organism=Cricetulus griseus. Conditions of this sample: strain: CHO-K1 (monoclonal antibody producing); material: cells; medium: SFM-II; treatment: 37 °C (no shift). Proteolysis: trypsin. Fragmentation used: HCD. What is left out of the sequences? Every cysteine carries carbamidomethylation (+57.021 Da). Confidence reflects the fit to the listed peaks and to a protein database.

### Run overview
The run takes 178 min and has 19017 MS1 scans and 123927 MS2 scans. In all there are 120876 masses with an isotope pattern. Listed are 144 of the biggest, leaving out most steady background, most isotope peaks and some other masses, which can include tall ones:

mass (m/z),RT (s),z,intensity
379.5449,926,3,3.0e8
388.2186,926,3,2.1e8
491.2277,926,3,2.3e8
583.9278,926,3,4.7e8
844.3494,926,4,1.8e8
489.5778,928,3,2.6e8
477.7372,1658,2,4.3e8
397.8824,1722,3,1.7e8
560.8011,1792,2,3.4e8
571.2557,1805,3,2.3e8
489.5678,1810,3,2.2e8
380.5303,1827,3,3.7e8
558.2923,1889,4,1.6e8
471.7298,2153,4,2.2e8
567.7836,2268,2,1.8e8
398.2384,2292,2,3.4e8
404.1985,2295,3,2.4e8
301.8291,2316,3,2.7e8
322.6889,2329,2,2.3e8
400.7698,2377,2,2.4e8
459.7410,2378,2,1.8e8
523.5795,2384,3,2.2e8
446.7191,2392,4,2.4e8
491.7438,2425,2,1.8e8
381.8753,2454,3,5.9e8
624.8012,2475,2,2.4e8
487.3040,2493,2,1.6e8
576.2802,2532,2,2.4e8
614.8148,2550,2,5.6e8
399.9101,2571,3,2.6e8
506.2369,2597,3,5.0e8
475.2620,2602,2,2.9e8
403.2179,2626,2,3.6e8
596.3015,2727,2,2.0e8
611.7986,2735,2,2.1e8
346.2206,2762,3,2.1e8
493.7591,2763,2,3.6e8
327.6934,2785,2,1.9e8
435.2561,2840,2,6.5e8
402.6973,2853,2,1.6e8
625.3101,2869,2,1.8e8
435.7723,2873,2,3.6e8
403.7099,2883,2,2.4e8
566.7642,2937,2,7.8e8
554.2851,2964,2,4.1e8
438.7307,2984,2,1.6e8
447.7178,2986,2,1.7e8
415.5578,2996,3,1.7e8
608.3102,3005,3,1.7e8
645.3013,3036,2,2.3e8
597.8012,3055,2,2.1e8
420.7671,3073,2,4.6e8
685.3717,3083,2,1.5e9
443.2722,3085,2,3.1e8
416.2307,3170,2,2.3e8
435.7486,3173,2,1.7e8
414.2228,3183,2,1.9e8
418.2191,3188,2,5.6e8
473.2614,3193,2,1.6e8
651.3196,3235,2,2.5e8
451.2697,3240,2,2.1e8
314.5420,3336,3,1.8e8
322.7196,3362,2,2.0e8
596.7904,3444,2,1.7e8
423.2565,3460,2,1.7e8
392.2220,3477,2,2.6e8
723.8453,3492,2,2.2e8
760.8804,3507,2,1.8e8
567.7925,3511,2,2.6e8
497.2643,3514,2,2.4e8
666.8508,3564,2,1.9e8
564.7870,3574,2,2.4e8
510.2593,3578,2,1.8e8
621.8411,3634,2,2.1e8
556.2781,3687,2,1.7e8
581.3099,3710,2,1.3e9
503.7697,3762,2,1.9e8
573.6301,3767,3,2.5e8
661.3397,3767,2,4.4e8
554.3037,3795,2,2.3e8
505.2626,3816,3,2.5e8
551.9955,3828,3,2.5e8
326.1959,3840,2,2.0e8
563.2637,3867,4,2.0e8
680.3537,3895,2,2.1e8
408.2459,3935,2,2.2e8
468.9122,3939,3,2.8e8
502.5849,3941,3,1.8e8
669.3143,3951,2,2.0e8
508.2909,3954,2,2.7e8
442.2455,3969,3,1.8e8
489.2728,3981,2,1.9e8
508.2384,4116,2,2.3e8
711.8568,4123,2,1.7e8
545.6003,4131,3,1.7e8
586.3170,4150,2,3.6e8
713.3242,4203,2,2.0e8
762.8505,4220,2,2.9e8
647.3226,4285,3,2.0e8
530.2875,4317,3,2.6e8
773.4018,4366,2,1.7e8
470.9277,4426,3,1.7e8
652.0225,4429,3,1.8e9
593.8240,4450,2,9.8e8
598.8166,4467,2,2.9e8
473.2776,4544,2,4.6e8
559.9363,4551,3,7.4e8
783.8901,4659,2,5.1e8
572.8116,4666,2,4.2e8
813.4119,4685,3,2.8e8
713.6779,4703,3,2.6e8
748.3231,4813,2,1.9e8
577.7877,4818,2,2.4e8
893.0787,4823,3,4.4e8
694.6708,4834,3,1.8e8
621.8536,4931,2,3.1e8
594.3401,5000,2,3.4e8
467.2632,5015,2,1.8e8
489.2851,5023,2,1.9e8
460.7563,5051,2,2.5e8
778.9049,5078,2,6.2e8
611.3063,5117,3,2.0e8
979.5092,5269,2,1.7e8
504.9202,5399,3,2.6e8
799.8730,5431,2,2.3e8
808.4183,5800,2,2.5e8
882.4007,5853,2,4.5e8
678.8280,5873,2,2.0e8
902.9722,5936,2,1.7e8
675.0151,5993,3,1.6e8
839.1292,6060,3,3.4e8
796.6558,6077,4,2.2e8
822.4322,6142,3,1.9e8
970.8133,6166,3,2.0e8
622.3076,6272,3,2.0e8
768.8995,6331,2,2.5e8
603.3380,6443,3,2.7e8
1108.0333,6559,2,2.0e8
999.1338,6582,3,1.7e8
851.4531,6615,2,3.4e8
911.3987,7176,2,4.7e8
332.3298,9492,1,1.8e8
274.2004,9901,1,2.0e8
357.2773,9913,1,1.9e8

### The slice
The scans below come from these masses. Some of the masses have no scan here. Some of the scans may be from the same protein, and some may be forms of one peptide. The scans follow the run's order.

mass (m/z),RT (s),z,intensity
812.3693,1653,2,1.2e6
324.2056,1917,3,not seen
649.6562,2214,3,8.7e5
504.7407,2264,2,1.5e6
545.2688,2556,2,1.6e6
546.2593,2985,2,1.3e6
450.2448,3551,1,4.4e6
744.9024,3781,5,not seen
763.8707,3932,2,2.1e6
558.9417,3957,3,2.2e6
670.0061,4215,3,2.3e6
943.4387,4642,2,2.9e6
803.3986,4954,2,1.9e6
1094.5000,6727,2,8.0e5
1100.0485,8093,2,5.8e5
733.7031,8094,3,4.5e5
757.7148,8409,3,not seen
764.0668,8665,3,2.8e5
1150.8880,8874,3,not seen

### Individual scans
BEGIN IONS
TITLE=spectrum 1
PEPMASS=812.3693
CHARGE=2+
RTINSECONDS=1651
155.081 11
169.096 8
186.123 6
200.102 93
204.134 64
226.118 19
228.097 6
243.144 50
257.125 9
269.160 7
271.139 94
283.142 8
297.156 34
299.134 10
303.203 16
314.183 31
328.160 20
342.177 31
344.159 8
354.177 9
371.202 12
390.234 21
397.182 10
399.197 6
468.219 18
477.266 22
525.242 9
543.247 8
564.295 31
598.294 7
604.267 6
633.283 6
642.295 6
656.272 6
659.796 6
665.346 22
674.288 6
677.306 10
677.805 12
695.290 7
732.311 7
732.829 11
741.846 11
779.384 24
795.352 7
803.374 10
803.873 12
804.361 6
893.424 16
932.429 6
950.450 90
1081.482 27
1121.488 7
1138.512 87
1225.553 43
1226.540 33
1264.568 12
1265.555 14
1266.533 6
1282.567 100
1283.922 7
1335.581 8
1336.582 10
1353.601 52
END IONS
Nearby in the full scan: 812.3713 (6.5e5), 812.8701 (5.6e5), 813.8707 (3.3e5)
Assignment: AAGAAGSGMGNNTSSSVGK
Confidence: confident, 99%
Fragment matches: 204.134 y2 | 303.203 y3 | 390.234 y4 | 477.266 y5 | 564.295 y6 | 665.346 y7 | 779.384 y8 | 893.424 y9 | 950.450 y10 | 1081.482 y11 | 1138.512 y12 | 1225.553 y13 | 1282.567 y14 | 1353.601 y15 | 677.306 y15 2+ | 200.102 b3 | 271.139 b4 | 342.177 b5 | 399.197 b6 | 543.247 b8 | 674.288 b9 | 186.123 y2-H2O | 1121.488 y12-NH3 | 604.267 y13-H2O 2+ | 1264.568 y14-H2O | 1335.581 y15-H2O | 1336.582 y15-NH3 | 732.829 y17-NH3 2+ | 468.219 b7-H2O | 525.242 b8-H2O | 656.272 b9-H2O | 243.144 a4 | 314.183 a5 | 371.202 a6 | 803.374 prec-H2O 2+ | 257.125 int GAAG | 677.805 y15 2+ iso1 | 803.873 prec-H2O 2+ iso1

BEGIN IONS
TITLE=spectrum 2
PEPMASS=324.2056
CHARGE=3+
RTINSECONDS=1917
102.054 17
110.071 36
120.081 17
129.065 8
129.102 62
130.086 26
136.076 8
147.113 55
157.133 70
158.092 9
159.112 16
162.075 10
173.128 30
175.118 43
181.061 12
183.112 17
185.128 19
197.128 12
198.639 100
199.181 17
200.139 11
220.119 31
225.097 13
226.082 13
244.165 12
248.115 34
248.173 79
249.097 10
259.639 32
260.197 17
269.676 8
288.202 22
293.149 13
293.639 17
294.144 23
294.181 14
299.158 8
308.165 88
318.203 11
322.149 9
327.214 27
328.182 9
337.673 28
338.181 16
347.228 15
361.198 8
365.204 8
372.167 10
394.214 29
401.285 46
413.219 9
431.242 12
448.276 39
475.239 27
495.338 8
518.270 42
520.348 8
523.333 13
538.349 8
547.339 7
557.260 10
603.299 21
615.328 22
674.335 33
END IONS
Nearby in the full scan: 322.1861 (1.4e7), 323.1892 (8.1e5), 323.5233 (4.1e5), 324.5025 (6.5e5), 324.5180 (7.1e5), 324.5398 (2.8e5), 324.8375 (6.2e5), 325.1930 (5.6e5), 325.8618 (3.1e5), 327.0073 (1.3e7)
Assignment: LRGPVTSIK
Confidence: fairly confident, 90%
Fragment matches: 147.113 y1 | 260.197 y2 | 347.228 y3 | 448.276 y4 | 547.339 y5 | 327.214 b3 | 523.333 b5 | 129.102 y1-H2O | 130.086 y1-NH3 | 495.338 a5 | 318.203 prec-H2O 3+

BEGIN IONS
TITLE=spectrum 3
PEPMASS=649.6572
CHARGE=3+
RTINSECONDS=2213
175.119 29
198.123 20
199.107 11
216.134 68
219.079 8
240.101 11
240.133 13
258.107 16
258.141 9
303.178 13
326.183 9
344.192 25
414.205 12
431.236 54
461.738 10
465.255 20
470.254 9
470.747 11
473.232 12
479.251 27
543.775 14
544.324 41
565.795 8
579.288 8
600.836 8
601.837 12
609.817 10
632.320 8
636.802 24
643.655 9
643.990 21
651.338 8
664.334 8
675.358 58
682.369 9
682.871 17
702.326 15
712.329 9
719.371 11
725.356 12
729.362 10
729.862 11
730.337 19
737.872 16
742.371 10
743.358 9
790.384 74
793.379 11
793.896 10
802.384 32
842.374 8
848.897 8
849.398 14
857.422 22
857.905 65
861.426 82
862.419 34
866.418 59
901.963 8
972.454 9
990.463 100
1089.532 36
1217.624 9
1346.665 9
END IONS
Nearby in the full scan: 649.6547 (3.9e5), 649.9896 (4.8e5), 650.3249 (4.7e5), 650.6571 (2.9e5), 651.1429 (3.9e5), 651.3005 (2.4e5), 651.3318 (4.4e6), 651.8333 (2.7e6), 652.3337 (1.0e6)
Assignment: SKQEQEKVEADMIQQR
Confidence: confident, 99%
Fragment matches: 175.119 y1 | 303.178 y2 | 431.236 y3 | 544.324 y4 | 675.358 y5 | 790.384 y6 | 861.426 y7 | 990.463 y8 | 1089.532 y9 | 1217.624 y10 | 1346.665 y11 | 737.872 y12 2+ | 802.384 y13 2+ | 866.418 y14 2+ | 216.134 b2 | 344.192 b3 | 473.232 b4 | 730.337 b6 | 479.251 b8 2+ | 543.775 b9 2+ | 579.288 b10 2+ | 636.802 b11 2+ | 702.326 b12 2+ | 414.205 y3-NH3 | 972.454 y8-H2O | 729.362 y12-NH3 2+ | 793.379 y13-H2O 2+ | 857.422 y14-H2O 2+ | 857.905 y14-NH3 2+ | 198.123 b2-H2O | 199.107 b2-NH3 | 326.183 b3-H2O | 712.329 b6-H2O | 470.254 b8-H2O 2+ | 470.747 b8-NH3 2+ | 643.655 prec-H2O 3+ | 643.990 prec-NH3 3+ | 258.107 int QE | 729.862 y12-NH3 2+ iso1

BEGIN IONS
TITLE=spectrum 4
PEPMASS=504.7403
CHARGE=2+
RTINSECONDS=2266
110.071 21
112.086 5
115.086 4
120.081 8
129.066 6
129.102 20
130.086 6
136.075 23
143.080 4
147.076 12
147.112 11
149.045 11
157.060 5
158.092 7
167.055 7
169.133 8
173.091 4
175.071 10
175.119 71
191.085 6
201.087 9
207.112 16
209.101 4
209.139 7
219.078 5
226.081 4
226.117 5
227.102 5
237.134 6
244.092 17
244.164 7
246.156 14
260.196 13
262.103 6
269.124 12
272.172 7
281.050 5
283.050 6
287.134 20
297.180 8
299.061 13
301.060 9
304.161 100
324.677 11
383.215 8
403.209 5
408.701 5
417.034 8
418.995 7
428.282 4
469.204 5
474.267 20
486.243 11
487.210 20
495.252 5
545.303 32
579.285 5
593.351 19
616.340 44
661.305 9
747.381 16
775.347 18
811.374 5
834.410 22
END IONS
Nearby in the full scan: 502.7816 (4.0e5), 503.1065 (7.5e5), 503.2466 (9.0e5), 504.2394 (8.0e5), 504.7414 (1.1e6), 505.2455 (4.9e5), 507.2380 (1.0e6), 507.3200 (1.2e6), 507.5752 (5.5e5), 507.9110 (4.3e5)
Assignment: SSSMAAGLER
Confidence: confident, 99%
Fragment matches: 175.119 y1 | 304.161 y2 | 474.267 y4 | 545.303 y5 | 616.340 y6 | 747.381 y7 | 834.410 y8 | 175.071 b2 | 262.103 b3 | 158.092 y1-NH3 | 287.134 y2-NH3 | 408.701 y8-H2O 2+ | 157.060 b2-H2O | 244.092 b3-H2O | 147.076 a2 | 115.086 int AA-CO | 129.066 int AG | 143.080 int AA | 191.085 int SM-CO | 219.078 int SM | 112.086 immonium R-NH3

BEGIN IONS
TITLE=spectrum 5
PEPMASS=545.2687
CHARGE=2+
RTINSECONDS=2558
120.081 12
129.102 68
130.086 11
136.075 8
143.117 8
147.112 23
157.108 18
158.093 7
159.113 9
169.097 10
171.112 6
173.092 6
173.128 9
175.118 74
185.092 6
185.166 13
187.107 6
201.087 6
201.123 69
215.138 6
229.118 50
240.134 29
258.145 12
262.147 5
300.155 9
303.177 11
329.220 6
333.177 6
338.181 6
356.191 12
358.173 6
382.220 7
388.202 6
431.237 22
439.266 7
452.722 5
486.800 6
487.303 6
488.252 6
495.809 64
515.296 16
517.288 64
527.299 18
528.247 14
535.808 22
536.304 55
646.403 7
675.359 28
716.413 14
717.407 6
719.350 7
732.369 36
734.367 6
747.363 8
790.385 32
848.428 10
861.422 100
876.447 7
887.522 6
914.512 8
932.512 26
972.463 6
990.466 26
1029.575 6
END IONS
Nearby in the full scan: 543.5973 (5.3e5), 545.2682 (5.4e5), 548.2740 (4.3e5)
Relative to scan 3, this peptide measures about 857.43 Da lighter. The peaks in common include that scan's y1, y2, y3, y5, y6, y7 and y8.
Assignment: VEADMIQQR
Confidence: confident, 99%
Fragment matches: 175.118 y1 | 303.177 y2 | 431.237 y3 | 675.359 y5 | 338.181 y5 2+ | 790.385 y6 | 861.422 y7 | 990.466 y8 | 229.118 b2 | 300.155 b3 | 157.108 y1-H2O | 158.093 y1-NH3 | 972.463 y8-H2O | 201.123 a2

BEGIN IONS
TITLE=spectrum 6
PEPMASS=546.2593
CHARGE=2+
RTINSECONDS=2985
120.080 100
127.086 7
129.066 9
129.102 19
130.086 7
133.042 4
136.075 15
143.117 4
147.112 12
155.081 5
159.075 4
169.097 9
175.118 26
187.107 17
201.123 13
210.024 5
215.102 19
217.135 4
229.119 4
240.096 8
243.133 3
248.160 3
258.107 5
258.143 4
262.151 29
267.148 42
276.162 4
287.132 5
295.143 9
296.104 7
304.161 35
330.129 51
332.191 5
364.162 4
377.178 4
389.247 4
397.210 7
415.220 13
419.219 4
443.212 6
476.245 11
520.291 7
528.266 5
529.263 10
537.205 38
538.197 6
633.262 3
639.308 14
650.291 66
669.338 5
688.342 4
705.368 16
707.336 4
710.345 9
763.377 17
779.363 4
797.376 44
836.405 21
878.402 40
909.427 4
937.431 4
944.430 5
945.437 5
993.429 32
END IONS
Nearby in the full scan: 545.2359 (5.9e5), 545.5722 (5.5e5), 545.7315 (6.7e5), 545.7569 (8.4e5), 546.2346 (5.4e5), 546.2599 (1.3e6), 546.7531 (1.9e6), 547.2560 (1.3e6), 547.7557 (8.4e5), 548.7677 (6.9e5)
Assignment: FFSAYGSGQK
Confidence: confident, 99%
Fragment matches: 147.112 y1 | 332.191 y3 | 419.219 y4 | 476.245 y5 | 639.308 y6 | 710.345 y7 | 797.376 y8 | 295.143 b2 | 129.102 y1-H2O | 130.086 y1-NH3 | 258.143 y2-NH3 | 779.363 y8-H2O | 364.162 b3-H2O | 267.148 a2 | 120.080 immonium F | 136.075 immonium Y
Likely interfering peptide: EQMGQMLTR, 2+, precursor 547.26. Ions: 175.118 y1 | 258.107 b2 | 389.247 y3 | 520.291 y4 | 705.368 y6 | 836.405 y7

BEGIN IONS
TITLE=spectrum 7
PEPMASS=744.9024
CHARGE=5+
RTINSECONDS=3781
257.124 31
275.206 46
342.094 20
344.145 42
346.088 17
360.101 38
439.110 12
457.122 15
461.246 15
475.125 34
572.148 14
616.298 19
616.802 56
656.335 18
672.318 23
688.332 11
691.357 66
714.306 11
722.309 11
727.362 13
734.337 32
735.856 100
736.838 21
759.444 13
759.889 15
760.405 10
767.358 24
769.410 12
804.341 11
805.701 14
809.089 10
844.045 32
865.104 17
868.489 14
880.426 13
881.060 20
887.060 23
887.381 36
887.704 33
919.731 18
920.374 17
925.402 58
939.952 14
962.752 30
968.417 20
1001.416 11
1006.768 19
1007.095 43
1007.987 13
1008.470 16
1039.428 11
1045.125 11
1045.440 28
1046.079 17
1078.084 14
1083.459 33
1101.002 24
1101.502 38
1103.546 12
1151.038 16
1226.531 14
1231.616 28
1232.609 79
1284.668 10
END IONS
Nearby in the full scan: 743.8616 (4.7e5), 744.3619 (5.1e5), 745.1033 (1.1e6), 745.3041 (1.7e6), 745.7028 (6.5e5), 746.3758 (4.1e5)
Assignment: DLDEDDDEDEDDVGEHEDDHPGMEVVLHEDKK
Confidence: confident, 99%
Fragment matches: 275.206 y2 | 656.335 y5 | 769.410 y6 | 868.489 y7 | 1284.668 y11 | 691.357 y12 2+ | 461.246 y12 3+ | 759.889 y13 2+ | 1007.987 y17 2+ | 672.318 y17 3+ | 1101.002 y19 2+ | 734.337 y19 3+ | 767.358 y20 3+ | 805.701 y21 3+ | 844.045 y22 3+ | 887.060 y23 3+ | 925.402 y24 3+ | 968.417 y25 3+ | 1006.768 y26 3+ | 1083.459 y28 3+ | 344.145 b3 | 346.088 int DDD | 1007.095 y26 3+ iso1 | 1101.502 y19 2+ iso1

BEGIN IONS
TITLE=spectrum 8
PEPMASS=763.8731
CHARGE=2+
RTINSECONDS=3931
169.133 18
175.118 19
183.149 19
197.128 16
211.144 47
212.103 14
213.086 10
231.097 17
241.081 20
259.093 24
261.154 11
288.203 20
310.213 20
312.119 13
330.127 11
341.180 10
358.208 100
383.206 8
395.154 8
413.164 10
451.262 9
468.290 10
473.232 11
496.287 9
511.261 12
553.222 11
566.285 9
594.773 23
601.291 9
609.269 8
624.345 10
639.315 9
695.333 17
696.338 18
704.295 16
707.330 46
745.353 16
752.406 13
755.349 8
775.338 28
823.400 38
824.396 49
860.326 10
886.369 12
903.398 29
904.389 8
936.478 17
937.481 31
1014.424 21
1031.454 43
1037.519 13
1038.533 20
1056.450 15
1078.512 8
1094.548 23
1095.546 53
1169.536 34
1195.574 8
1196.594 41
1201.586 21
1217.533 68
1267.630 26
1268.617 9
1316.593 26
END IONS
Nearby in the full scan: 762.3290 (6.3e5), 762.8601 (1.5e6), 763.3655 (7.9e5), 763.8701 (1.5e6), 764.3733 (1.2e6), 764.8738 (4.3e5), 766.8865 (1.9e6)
Assignment: LPVWQQACADPNK
Confidence: confident, 99%
Fragment matches: 261.154 y2 | 358.208 y3 | 473.232 y4 | 704.295 y6 | 775.338 y7 | 903.398 y8 | 1031.454 y9 | 1217.533 y10 | 609.269 y10 2+ | 1316.593 y11 | 707.330 y12 2+ | 211.144 b2 | 310.213 b3 | 496.287 b4 | 624.345 b5 | 752.406 b6 | 1169.536 b10 | 341.180 y3-NH3 | 886.369 y8-NH3 | 1014.424 y9-NH3 | 183.149 a2 | 755.349 prec-NH3 2+ | 169.133 int PV-CO | 197.128 int PV | 212.103 int PN | 213.086 int DP | 383.206 int PVW | 511.261 int PVWQ

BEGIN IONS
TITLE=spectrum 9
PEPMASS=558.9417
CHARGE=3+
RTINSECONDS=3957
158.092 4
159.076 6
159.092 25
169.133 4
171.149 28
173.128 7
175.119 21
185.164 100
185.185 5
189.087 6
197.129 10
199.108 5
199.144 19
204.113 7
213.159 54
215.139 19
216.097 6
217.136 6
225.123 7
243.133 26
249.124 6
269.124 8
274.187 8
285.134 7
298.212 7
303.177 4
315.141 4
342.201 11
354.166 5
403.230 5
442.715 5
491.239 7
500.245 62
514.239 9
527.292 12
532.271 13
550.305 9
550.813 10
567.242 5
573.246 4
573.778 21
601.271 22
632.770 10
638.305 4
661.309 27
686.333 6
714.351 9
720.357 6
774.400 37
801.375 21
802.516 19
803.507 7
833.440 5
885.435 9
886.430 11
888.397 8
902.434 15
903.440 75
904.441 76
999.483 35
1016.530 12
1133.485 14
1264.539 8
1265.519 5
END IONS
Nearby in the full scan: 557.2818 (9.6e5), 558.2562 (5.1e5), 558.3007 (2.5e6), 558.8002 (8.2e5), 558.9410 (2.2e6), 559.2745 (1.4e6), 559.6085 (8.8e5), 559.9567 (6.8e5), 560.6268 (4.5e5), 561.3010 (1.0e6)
Assignment: ASQLEFPTSLSSHDR
Confidence: confident, 99%
Fragment matches: 175.119 y1 | 514.239 y4 | 601.271 y5 | 714.351 y6 | 801.375 y7 | 902.434 y8 | 999.483 y9 | 500.245 y9 2+ | 573.778 y10 2+ | 638.305 y11 2+ | 159.076 b2 | 158.092 y1-NH3 | 442.715 y8-H2O 2+ | 491.239 y9-H2O 2+ | 686.333 y12-NH3 2+ | 269.124 b3-H2O
Likely interfering peptide: VLELEEEVR, 2+, precursor 558.30. Ions: 213.159 b2 | 274.187 y2 | 342.201 b3 | 403.230 y3 | 532.271 y4 | 774.400 y6 | 903.440 y7 | 1016.530 y8

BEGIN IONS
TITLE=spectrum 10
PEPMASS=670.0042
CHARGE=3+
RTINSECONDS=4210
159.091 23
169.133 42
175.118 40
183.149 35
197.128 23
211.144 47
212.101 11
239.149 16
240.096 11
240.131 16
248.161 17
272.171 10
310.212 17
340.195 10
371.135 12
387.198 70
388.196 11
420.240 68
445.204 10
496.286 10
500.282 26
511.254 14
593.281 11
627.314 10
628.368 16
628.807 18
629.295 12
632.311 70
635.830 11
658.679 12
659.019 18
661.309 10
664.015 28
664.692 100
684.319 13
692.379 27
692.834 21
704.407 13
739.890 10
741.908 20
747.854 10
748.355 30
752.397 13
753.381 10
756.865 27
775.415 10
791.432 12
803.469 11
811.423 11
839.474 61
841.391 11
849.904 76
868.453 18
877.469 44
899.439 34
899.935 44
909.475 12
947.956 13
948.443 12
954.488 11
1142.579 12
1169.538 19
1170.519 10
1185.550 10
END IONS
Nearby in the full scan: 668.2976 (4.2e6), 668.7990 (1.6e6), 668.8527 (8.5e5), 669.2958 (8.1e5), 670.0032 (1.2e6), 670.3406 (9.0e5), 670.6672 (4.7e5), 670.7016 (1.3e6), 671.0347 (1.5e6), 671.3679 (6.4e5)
Relative to scan 8, this peptide measures about 481.26 Da heavier. Recurring here: that scan's b2, b3, b4, b6 and b10. Shifted by that mass, divided by the ion's charge: scan 8's y3 to 839.474 (y7 here), y4 to 954.488 (y8 here), y6 to 1185.550 (y10 here), y10 2+ to 849.904 (y14 2+ here), y12 2+ to 947.956 (y16 2+ here).
Assignment: LPVWQQACADPNKIPDR
Confidence: confident, 99%
Fragment matches: 175.118 y1 | 387.198 y3 | 500.282 y4 | 628.368 y5 | 839.474 y7 | 420.240 y7 2+ | 954.488 y8 | 1185.550 y10 | 593.281 y10 2+ | 628.807 y11 2+ | 692.834 y12 2+ | 756.865 y13 2+ | 849.904 y14 2+ | 899.439 y15 2+ | 947.956 y16 2+ | 632.311 y16 3+ | 211.144 b2 | 310.212 b3 | 496.286 b4 | 752.397 b6 | 1169.538 b10 | 684.319 y12-NH3 2+ | 747.854 y13-H2O 2+ | 748.355 y13-NH3 2+ | 841.391 y14-NH3 2+ | 183.149 a2 | 169.133 int PV-CO | 197.128 int PV | 212.101 int PN | 340.195 int PNK | 159.091 immonium W | 899.935 y15 2+ iso1

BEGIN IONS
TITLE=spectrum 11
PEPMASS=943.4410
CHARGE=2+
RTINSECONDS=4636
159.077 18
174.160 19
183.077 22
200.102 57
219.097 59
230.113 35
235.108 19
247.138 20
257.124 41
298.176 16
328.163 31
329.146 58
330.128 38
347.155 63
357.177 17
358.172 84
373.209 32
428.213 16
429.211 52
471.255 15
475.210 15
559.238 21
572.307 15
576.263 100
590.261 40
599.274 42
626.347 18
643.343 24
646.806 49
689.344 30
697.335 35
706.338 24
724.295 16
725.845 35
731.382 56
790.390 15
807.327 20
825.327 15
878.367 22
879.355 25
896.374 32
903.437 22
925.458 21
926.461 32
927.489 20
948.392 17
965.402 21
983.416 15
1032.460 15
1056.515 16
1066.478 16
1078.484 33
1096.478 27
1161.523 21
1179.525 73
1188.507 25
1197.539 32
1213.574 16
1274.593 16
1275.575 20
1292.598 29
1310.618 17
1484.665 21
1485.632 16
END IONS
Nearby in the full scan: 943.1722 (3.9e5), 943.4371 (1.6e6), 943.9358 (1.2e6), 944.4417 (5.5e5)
Assignment: no reliable match

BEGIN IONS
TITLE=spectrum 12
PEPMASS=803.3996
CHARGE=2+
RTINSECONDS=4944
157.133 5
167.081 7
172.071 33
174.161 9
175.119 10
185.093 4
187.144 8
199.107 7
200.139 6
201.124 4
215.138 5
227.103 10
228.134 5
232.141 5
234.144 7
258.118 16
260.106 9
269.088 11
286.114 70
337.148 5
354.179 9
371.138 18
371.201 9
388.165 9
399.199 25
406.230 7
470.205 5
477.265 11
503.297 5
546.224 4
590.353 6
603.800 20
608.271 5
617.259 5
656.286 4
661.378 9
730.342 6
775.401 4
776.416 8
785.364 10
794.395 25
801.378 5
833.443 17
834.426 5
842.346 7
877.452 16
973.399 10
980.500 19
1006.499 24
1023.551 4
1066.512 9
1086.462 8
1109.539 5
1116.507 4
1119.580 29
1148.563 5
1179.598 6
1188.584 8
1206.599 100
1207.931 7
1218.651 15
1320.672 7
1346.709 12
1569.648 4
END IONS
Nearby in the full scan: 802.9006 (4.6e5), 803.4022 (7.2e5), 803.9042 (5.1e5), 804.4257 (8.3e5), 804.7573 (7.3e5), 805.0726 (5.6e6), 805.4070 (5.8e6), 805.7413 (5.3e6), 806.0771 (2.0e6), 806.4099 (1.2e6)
Assignment: QMQVLETCIATVGR
Confidence: fairly confident, 90%
Fragment matches: 175.119 y1 | 232.141 y2 | 503.297 y5 | 776.416 y7 | 877.452 y8 | 1006.499 y9 | 1119.580 y10 | 1218.651 y11 | 1346.709 y12 | 260.106 b2 | 388.165 b3 | 371.138 b3-NH3 | 470.205 b4-NH3 | 794.395 prec-H2O 2+
Likely interfering peptide: NGNLPEFGDAIATASK, 2+, precursor 802.90. Ions: 172.071 b2 | 234.144 y2 | 286.114 b3 | 399.199 b4 | 406.230 y4 | 477.265 y5 | 590.353 y6 | 980.500 y10 | 1206.599 y12

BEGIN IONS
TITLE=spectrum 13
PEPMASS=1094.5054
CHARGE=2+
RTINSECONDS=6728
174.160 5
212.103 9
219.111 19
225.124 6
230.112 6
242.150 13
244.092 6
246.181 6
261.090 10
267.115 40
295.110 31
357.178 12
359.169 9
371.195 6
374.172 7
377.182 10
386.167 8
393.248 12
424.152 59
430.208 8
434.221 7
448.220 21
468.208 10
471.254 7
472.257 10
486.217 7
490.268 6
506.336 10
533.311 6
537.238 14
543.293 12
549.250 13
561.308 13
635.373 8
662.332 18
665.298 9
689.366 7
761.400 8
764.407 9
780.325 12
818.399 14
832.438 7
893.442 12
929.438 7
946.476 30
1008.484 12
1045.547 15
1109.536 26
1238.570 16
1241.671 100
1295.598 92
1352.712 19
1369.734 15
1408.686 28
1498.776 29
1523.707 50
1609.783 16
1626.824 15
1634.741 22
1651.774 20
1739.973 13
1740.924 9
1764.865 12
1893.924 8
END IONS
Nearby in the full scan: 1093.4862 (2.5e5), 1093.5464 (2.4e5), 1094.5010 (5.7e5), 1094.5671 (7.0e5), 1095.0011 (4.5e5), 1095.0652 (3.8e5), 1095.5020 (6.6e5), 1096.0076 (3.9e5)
Assignment: YMELQDLGETDEEELFVK
Confidence: confident, 99%
Fragment matches: 246.181 y2 | 393.248 y3 | 506.336 y4 | 635.373 y5 | 764.407 y6 | 1008.484 y8 | 1109.536 y9 | 1238.570 y10 | 1295.598 y11 | 1408.686 y12 | 1523.707 y13 | 1651.774 y14 | 1764.865 y15 | 1893.924 y16 | 295.110 b2 | 424.152 b3 | 537.238 b4 | 665.298 b5 | 780.325 b6 | 1634.741 y14-NH3 | 267.115 a2 | 242.150 int LQ | 244.092 int QD | 261.090 int ME | 357.178 int LQD | 371.195 int ELQ | 374.172 int MEL | 486.217 int ELQD
Likely interfering peptide: ASAFALQEQPVVNAVIDDATK, 2+, precursor 1094.07. Ions: 230.112 b3 | 377.182 b4 | 434.221 y4 | 448.220 b5 | 549.250 y5 | 662.332 y6 | 689.366 b7 | 761.400 y7 | 818.399 b8 | 832.438 y8 | 946.476 y9 | 1045.547 y10 | 1241.671 y12 | 1369.734 y13 | 1498.776 y14 | 1626.824 y15

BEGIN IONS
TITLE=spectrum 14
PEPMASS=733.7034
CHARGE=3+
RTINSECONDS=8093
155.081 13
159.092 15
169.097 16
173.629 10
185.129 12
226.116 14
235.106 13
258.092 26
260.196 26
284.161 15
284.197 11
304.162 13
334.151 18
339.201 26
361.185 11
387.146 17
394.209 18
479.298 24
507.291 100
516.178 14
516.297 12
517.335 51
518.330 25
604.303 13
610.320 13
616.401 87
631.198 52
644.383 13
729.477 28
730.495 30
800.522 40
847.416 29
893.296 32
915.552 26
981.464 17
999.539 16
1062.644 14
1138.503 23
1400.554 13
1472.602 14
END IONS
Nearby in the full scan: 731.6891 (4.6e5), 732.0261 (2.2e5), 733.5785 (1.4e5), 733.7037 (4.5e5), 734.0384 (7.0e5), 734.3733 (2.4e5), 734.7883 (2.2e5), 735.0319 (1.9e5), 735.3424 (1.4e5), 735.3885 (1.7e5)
Assignment: GPAPALPCEEDFDALVSAVIK
Confidence: confident, 99%
Fragment matches: 260.196 y2 | 517.335 y5 | 616.401 y6 | 729.477 y7 | 800.522 y8 | 915.552 y9 | 155.081 b2 | 226.116 b3 | 394.209 b5 | 507.291 b6 | 479.298 a6 | 169.097 int PA | 185.129 int AL | 258.092 int PC | 284.197 int ALV | 516.178 int PCEE | 631.198 int PCEED

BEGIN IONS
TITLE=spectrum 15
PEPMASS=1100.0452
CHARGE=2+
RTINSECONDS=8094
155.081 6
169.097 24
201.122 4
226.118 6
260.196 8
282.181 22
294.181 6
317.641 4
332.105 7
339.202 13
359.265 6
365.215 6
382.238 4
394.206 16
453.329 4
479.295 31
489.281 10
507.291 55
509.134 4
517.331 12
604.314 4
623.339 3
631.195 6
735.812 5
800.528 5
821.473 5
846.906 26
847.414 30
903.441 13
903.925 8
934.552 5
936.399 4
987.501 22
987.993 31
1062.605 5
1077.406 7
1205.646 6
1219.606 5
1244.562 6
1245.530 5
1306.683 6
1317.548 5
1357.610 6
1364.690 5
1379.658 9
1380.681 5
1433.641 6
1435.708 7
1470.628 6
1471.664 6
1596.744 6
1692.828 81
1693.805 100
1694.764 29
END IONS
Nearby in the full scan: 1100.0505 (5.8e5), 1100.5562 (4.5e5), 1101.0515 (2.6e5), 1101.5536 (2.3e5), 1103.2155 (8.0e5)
The same neutral mass as scan 14, in a different charge state and at about the same time. Recurring here: scan 14's b2, b3, b5, b6, y2, y5 and y8.
Assignment: GPAPALPCEEDFDALVSAVIK
Confidence: confident, 99%
Fragment matches: 260.196 y2 | 359.265 y3 | 517.331 y5 | 800.528 y8 | 1062.605 y10 | 1306.683 y12 | 1435.708 y13 | 1692.828 y15 | 846.906 y15 2+ | 903.441 y16 2+ | 987.501 y18 2+ | 155.081 b2 | 226.118 b3 | 394.206 b5 | 507.291 b6 | 1470.628 b14 | 489.281 b6-H2O | 479.295 a6 | 282.181 int PAL | 847.414 y15 2+ iso1

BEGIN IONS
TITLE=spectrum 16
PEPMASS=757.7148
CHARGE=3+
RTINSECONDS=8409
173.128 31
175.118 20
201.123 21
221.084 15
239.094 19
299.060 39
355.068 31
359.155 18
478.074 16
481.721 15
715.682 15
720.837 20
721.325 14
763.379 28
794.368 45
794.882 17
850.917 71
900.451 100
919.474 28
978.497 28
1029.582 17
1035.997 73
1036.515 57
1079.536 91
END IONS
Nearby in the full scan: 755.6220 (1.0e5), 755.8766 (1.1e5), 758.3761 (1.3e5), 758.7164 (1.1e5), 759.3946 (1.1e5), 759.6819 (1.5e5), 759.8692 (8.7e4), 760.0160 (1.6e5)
Assignment: ISDGVVLFIDAAEGVMLNTER with a sodium ion in place of a proton (+21.982 Da); the site is not settled
Confidence: fairly confident, 90%
Fragment matches: 175.118 y1 | 763.379 y6 | 919.474 y8 | 720.837 y13 2+ | 794.368 y14 2+ | 850.917 y15 2+ | 900.451 y16 2+ | 978.497 y18 2+ | 1035.997 y19 2+ | 1079.536 y20 2+ | 201.123 b2 | 173.128 a2 | 359.155 int SDGV

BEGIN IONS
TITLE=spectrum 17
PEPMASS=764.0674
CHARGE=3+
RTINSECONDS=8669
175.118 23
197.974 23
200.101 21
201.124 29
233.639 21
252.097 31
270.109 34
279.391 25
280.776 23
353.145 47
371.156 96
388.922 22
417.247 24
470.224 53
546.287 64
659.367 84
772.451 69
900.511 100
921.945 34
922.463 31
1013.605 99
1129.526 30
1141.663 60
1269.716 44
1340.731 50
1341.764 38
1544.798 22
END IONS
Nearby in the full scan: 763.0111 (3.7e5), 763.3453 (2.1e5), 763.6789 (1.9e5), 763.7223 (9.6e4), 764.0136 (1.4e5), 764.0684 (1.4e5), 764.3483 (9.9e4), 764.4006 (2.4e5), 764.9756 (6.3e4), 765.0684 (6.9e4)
Assignment: (ac)-ASSTVESFVAQQLQLLELER
Confidence: confident, 99%
Fragment matches: 175.118 y1 | 417.247 y3 | 546.287 y4 | 659.367 y5 | 772.451 y6 | 900.511 y7 | 1013.605 y8 | 1141.663 y9 | 1269.716 y10 | 1340.731 y11 | 270.109 b3-H2O | 371.156 b4-H2O | 470.224 b5-H2O | 200.101 int AQ | 201.124 int TV

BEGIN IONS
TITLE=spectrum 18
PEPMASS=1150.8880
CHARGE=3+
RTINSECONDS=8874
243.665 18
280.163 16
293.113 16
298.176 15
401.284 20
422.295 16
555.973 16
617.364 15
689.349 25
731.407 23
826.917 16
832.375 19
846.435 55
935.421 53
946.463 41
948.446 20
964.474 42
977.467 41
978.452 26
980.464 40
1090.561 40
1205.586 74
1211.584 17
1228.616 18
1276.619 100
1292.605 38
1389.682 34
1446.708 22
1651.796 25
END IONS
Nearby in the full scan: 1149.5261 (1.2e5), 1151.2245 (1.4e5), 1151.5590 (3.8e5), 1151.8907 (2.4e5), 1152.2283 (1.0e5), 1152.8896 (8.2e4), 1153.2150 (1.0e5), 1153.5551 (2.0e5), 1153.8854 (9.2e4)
Assignment: FTLMEQTLPVTVYEM(ox)DFLADLMDNSELIR
Confidence: leaning, 75%
Other candidates: FTLM(ox)EQTLPVTVYEMDFLADLMDNSELIR (doubtful, 10%)
The peaks do not settle the modification site.
Fragment matches for the first candidate: 401.284 y3 | 617.364 y5 | 731.407 y6 | 846.435 y7 | 977.467 y8 | 1090.561 y9 | 1205.586 y10 | 1276.619 y11 | 1389.682 y12 | 1651.796 y14 | 964.474 b8 | 946.463 b8-H2O | 280.163 int PVT-H2O | 293.113 int YE | 298.176 int PVT | 689.349 int PVTVYE

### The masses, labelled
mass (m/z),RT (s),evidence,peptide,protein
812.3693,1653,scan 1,AAGAAGSGMGNNTSSSVGK,Glrx2
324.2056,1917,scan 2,LRGPVTSIK,Ighmbp2
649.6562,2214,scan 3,SKQEQEKVEADMIQQR,Mrps5
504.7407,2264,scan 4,SSSMAAGLER,BAIAP2
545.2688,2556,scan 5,VEADMIQQR,Mrps5
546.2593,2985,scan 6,FFSAYGSGQK,Mrps23
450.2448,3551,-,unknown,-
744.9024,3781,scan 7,DLDEDDDEDEDDVGEHEDDHPGMEVVLHEDKK,a variant or close relative of Eftud2
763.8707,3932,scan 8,LPVWQQACADPNK,BAIAP2
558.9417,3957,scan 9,ASQLEFPTSLSSHDR,Ighmbp2
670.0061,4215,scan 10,LPVWQQACADPNKIPDR,BAIAP2
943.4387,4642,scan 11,unknown,-
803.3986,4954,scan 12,QMQVLETCIATVGR,Large ribosomal subunit protein uL2m (A0A061ILV1)
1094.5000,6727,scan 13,YMELQDLGETDEEELFVK,Mrps23
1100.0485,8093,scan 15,GPAPALPCEEDFDALVSAVIK,Ighmbp2
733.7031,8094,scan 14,GPAPALPCEEDFDALVSAVIK,Ighmbp2
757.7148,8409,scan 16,"ISDGVVLFIDAAEGVMLNTER and a sodium ion in place of a proton (+21.982 Da), position not fixed by the fragments",Eftud2
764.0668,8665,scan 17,(ac)-ASSTVESFVAQQLQLLELER,Ighmbp2
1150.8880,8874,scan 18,FTLMEQTLPVTVYEM(ox)DFLADLMDNSELIR (site uncertain),Eftud2

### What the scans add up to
- Scans 2, 9, 14, 15 and 17: 4 peptides of DNA-binding protein SMUBP-2 (Ighmbp2, G3IEZ7). These scans cover residues 2-21, 664-672, 735-749 and 864-884 of its 987 residues.
- Scans 3 and 5: 2 peptides of Small ribosomal subunit protein uS5m (Mrps5, G3H025). These scans cover residues 162-177 of its 431 residues.
- Scans 4, 8 and 10: 3 peptides of BAR/IMD domain-containing adapter protein 2 (BAIAP2, Q60437). These scans cover residues 223-239 and 365-374 of its 521 residues.
- Scans 6 and 13: 2 peptides of Small ribosomal subunit protein mS23 (Mrps23, G3H1E0). These scans cover residues 74-83 and 103-120 of its 182 residues.
- Scans 7, 16 and 18: 3 peptides of 116 kDa U5 small nuclear ribonucleoprotein component (Eftud2, G3HLL4) or of its close relatives.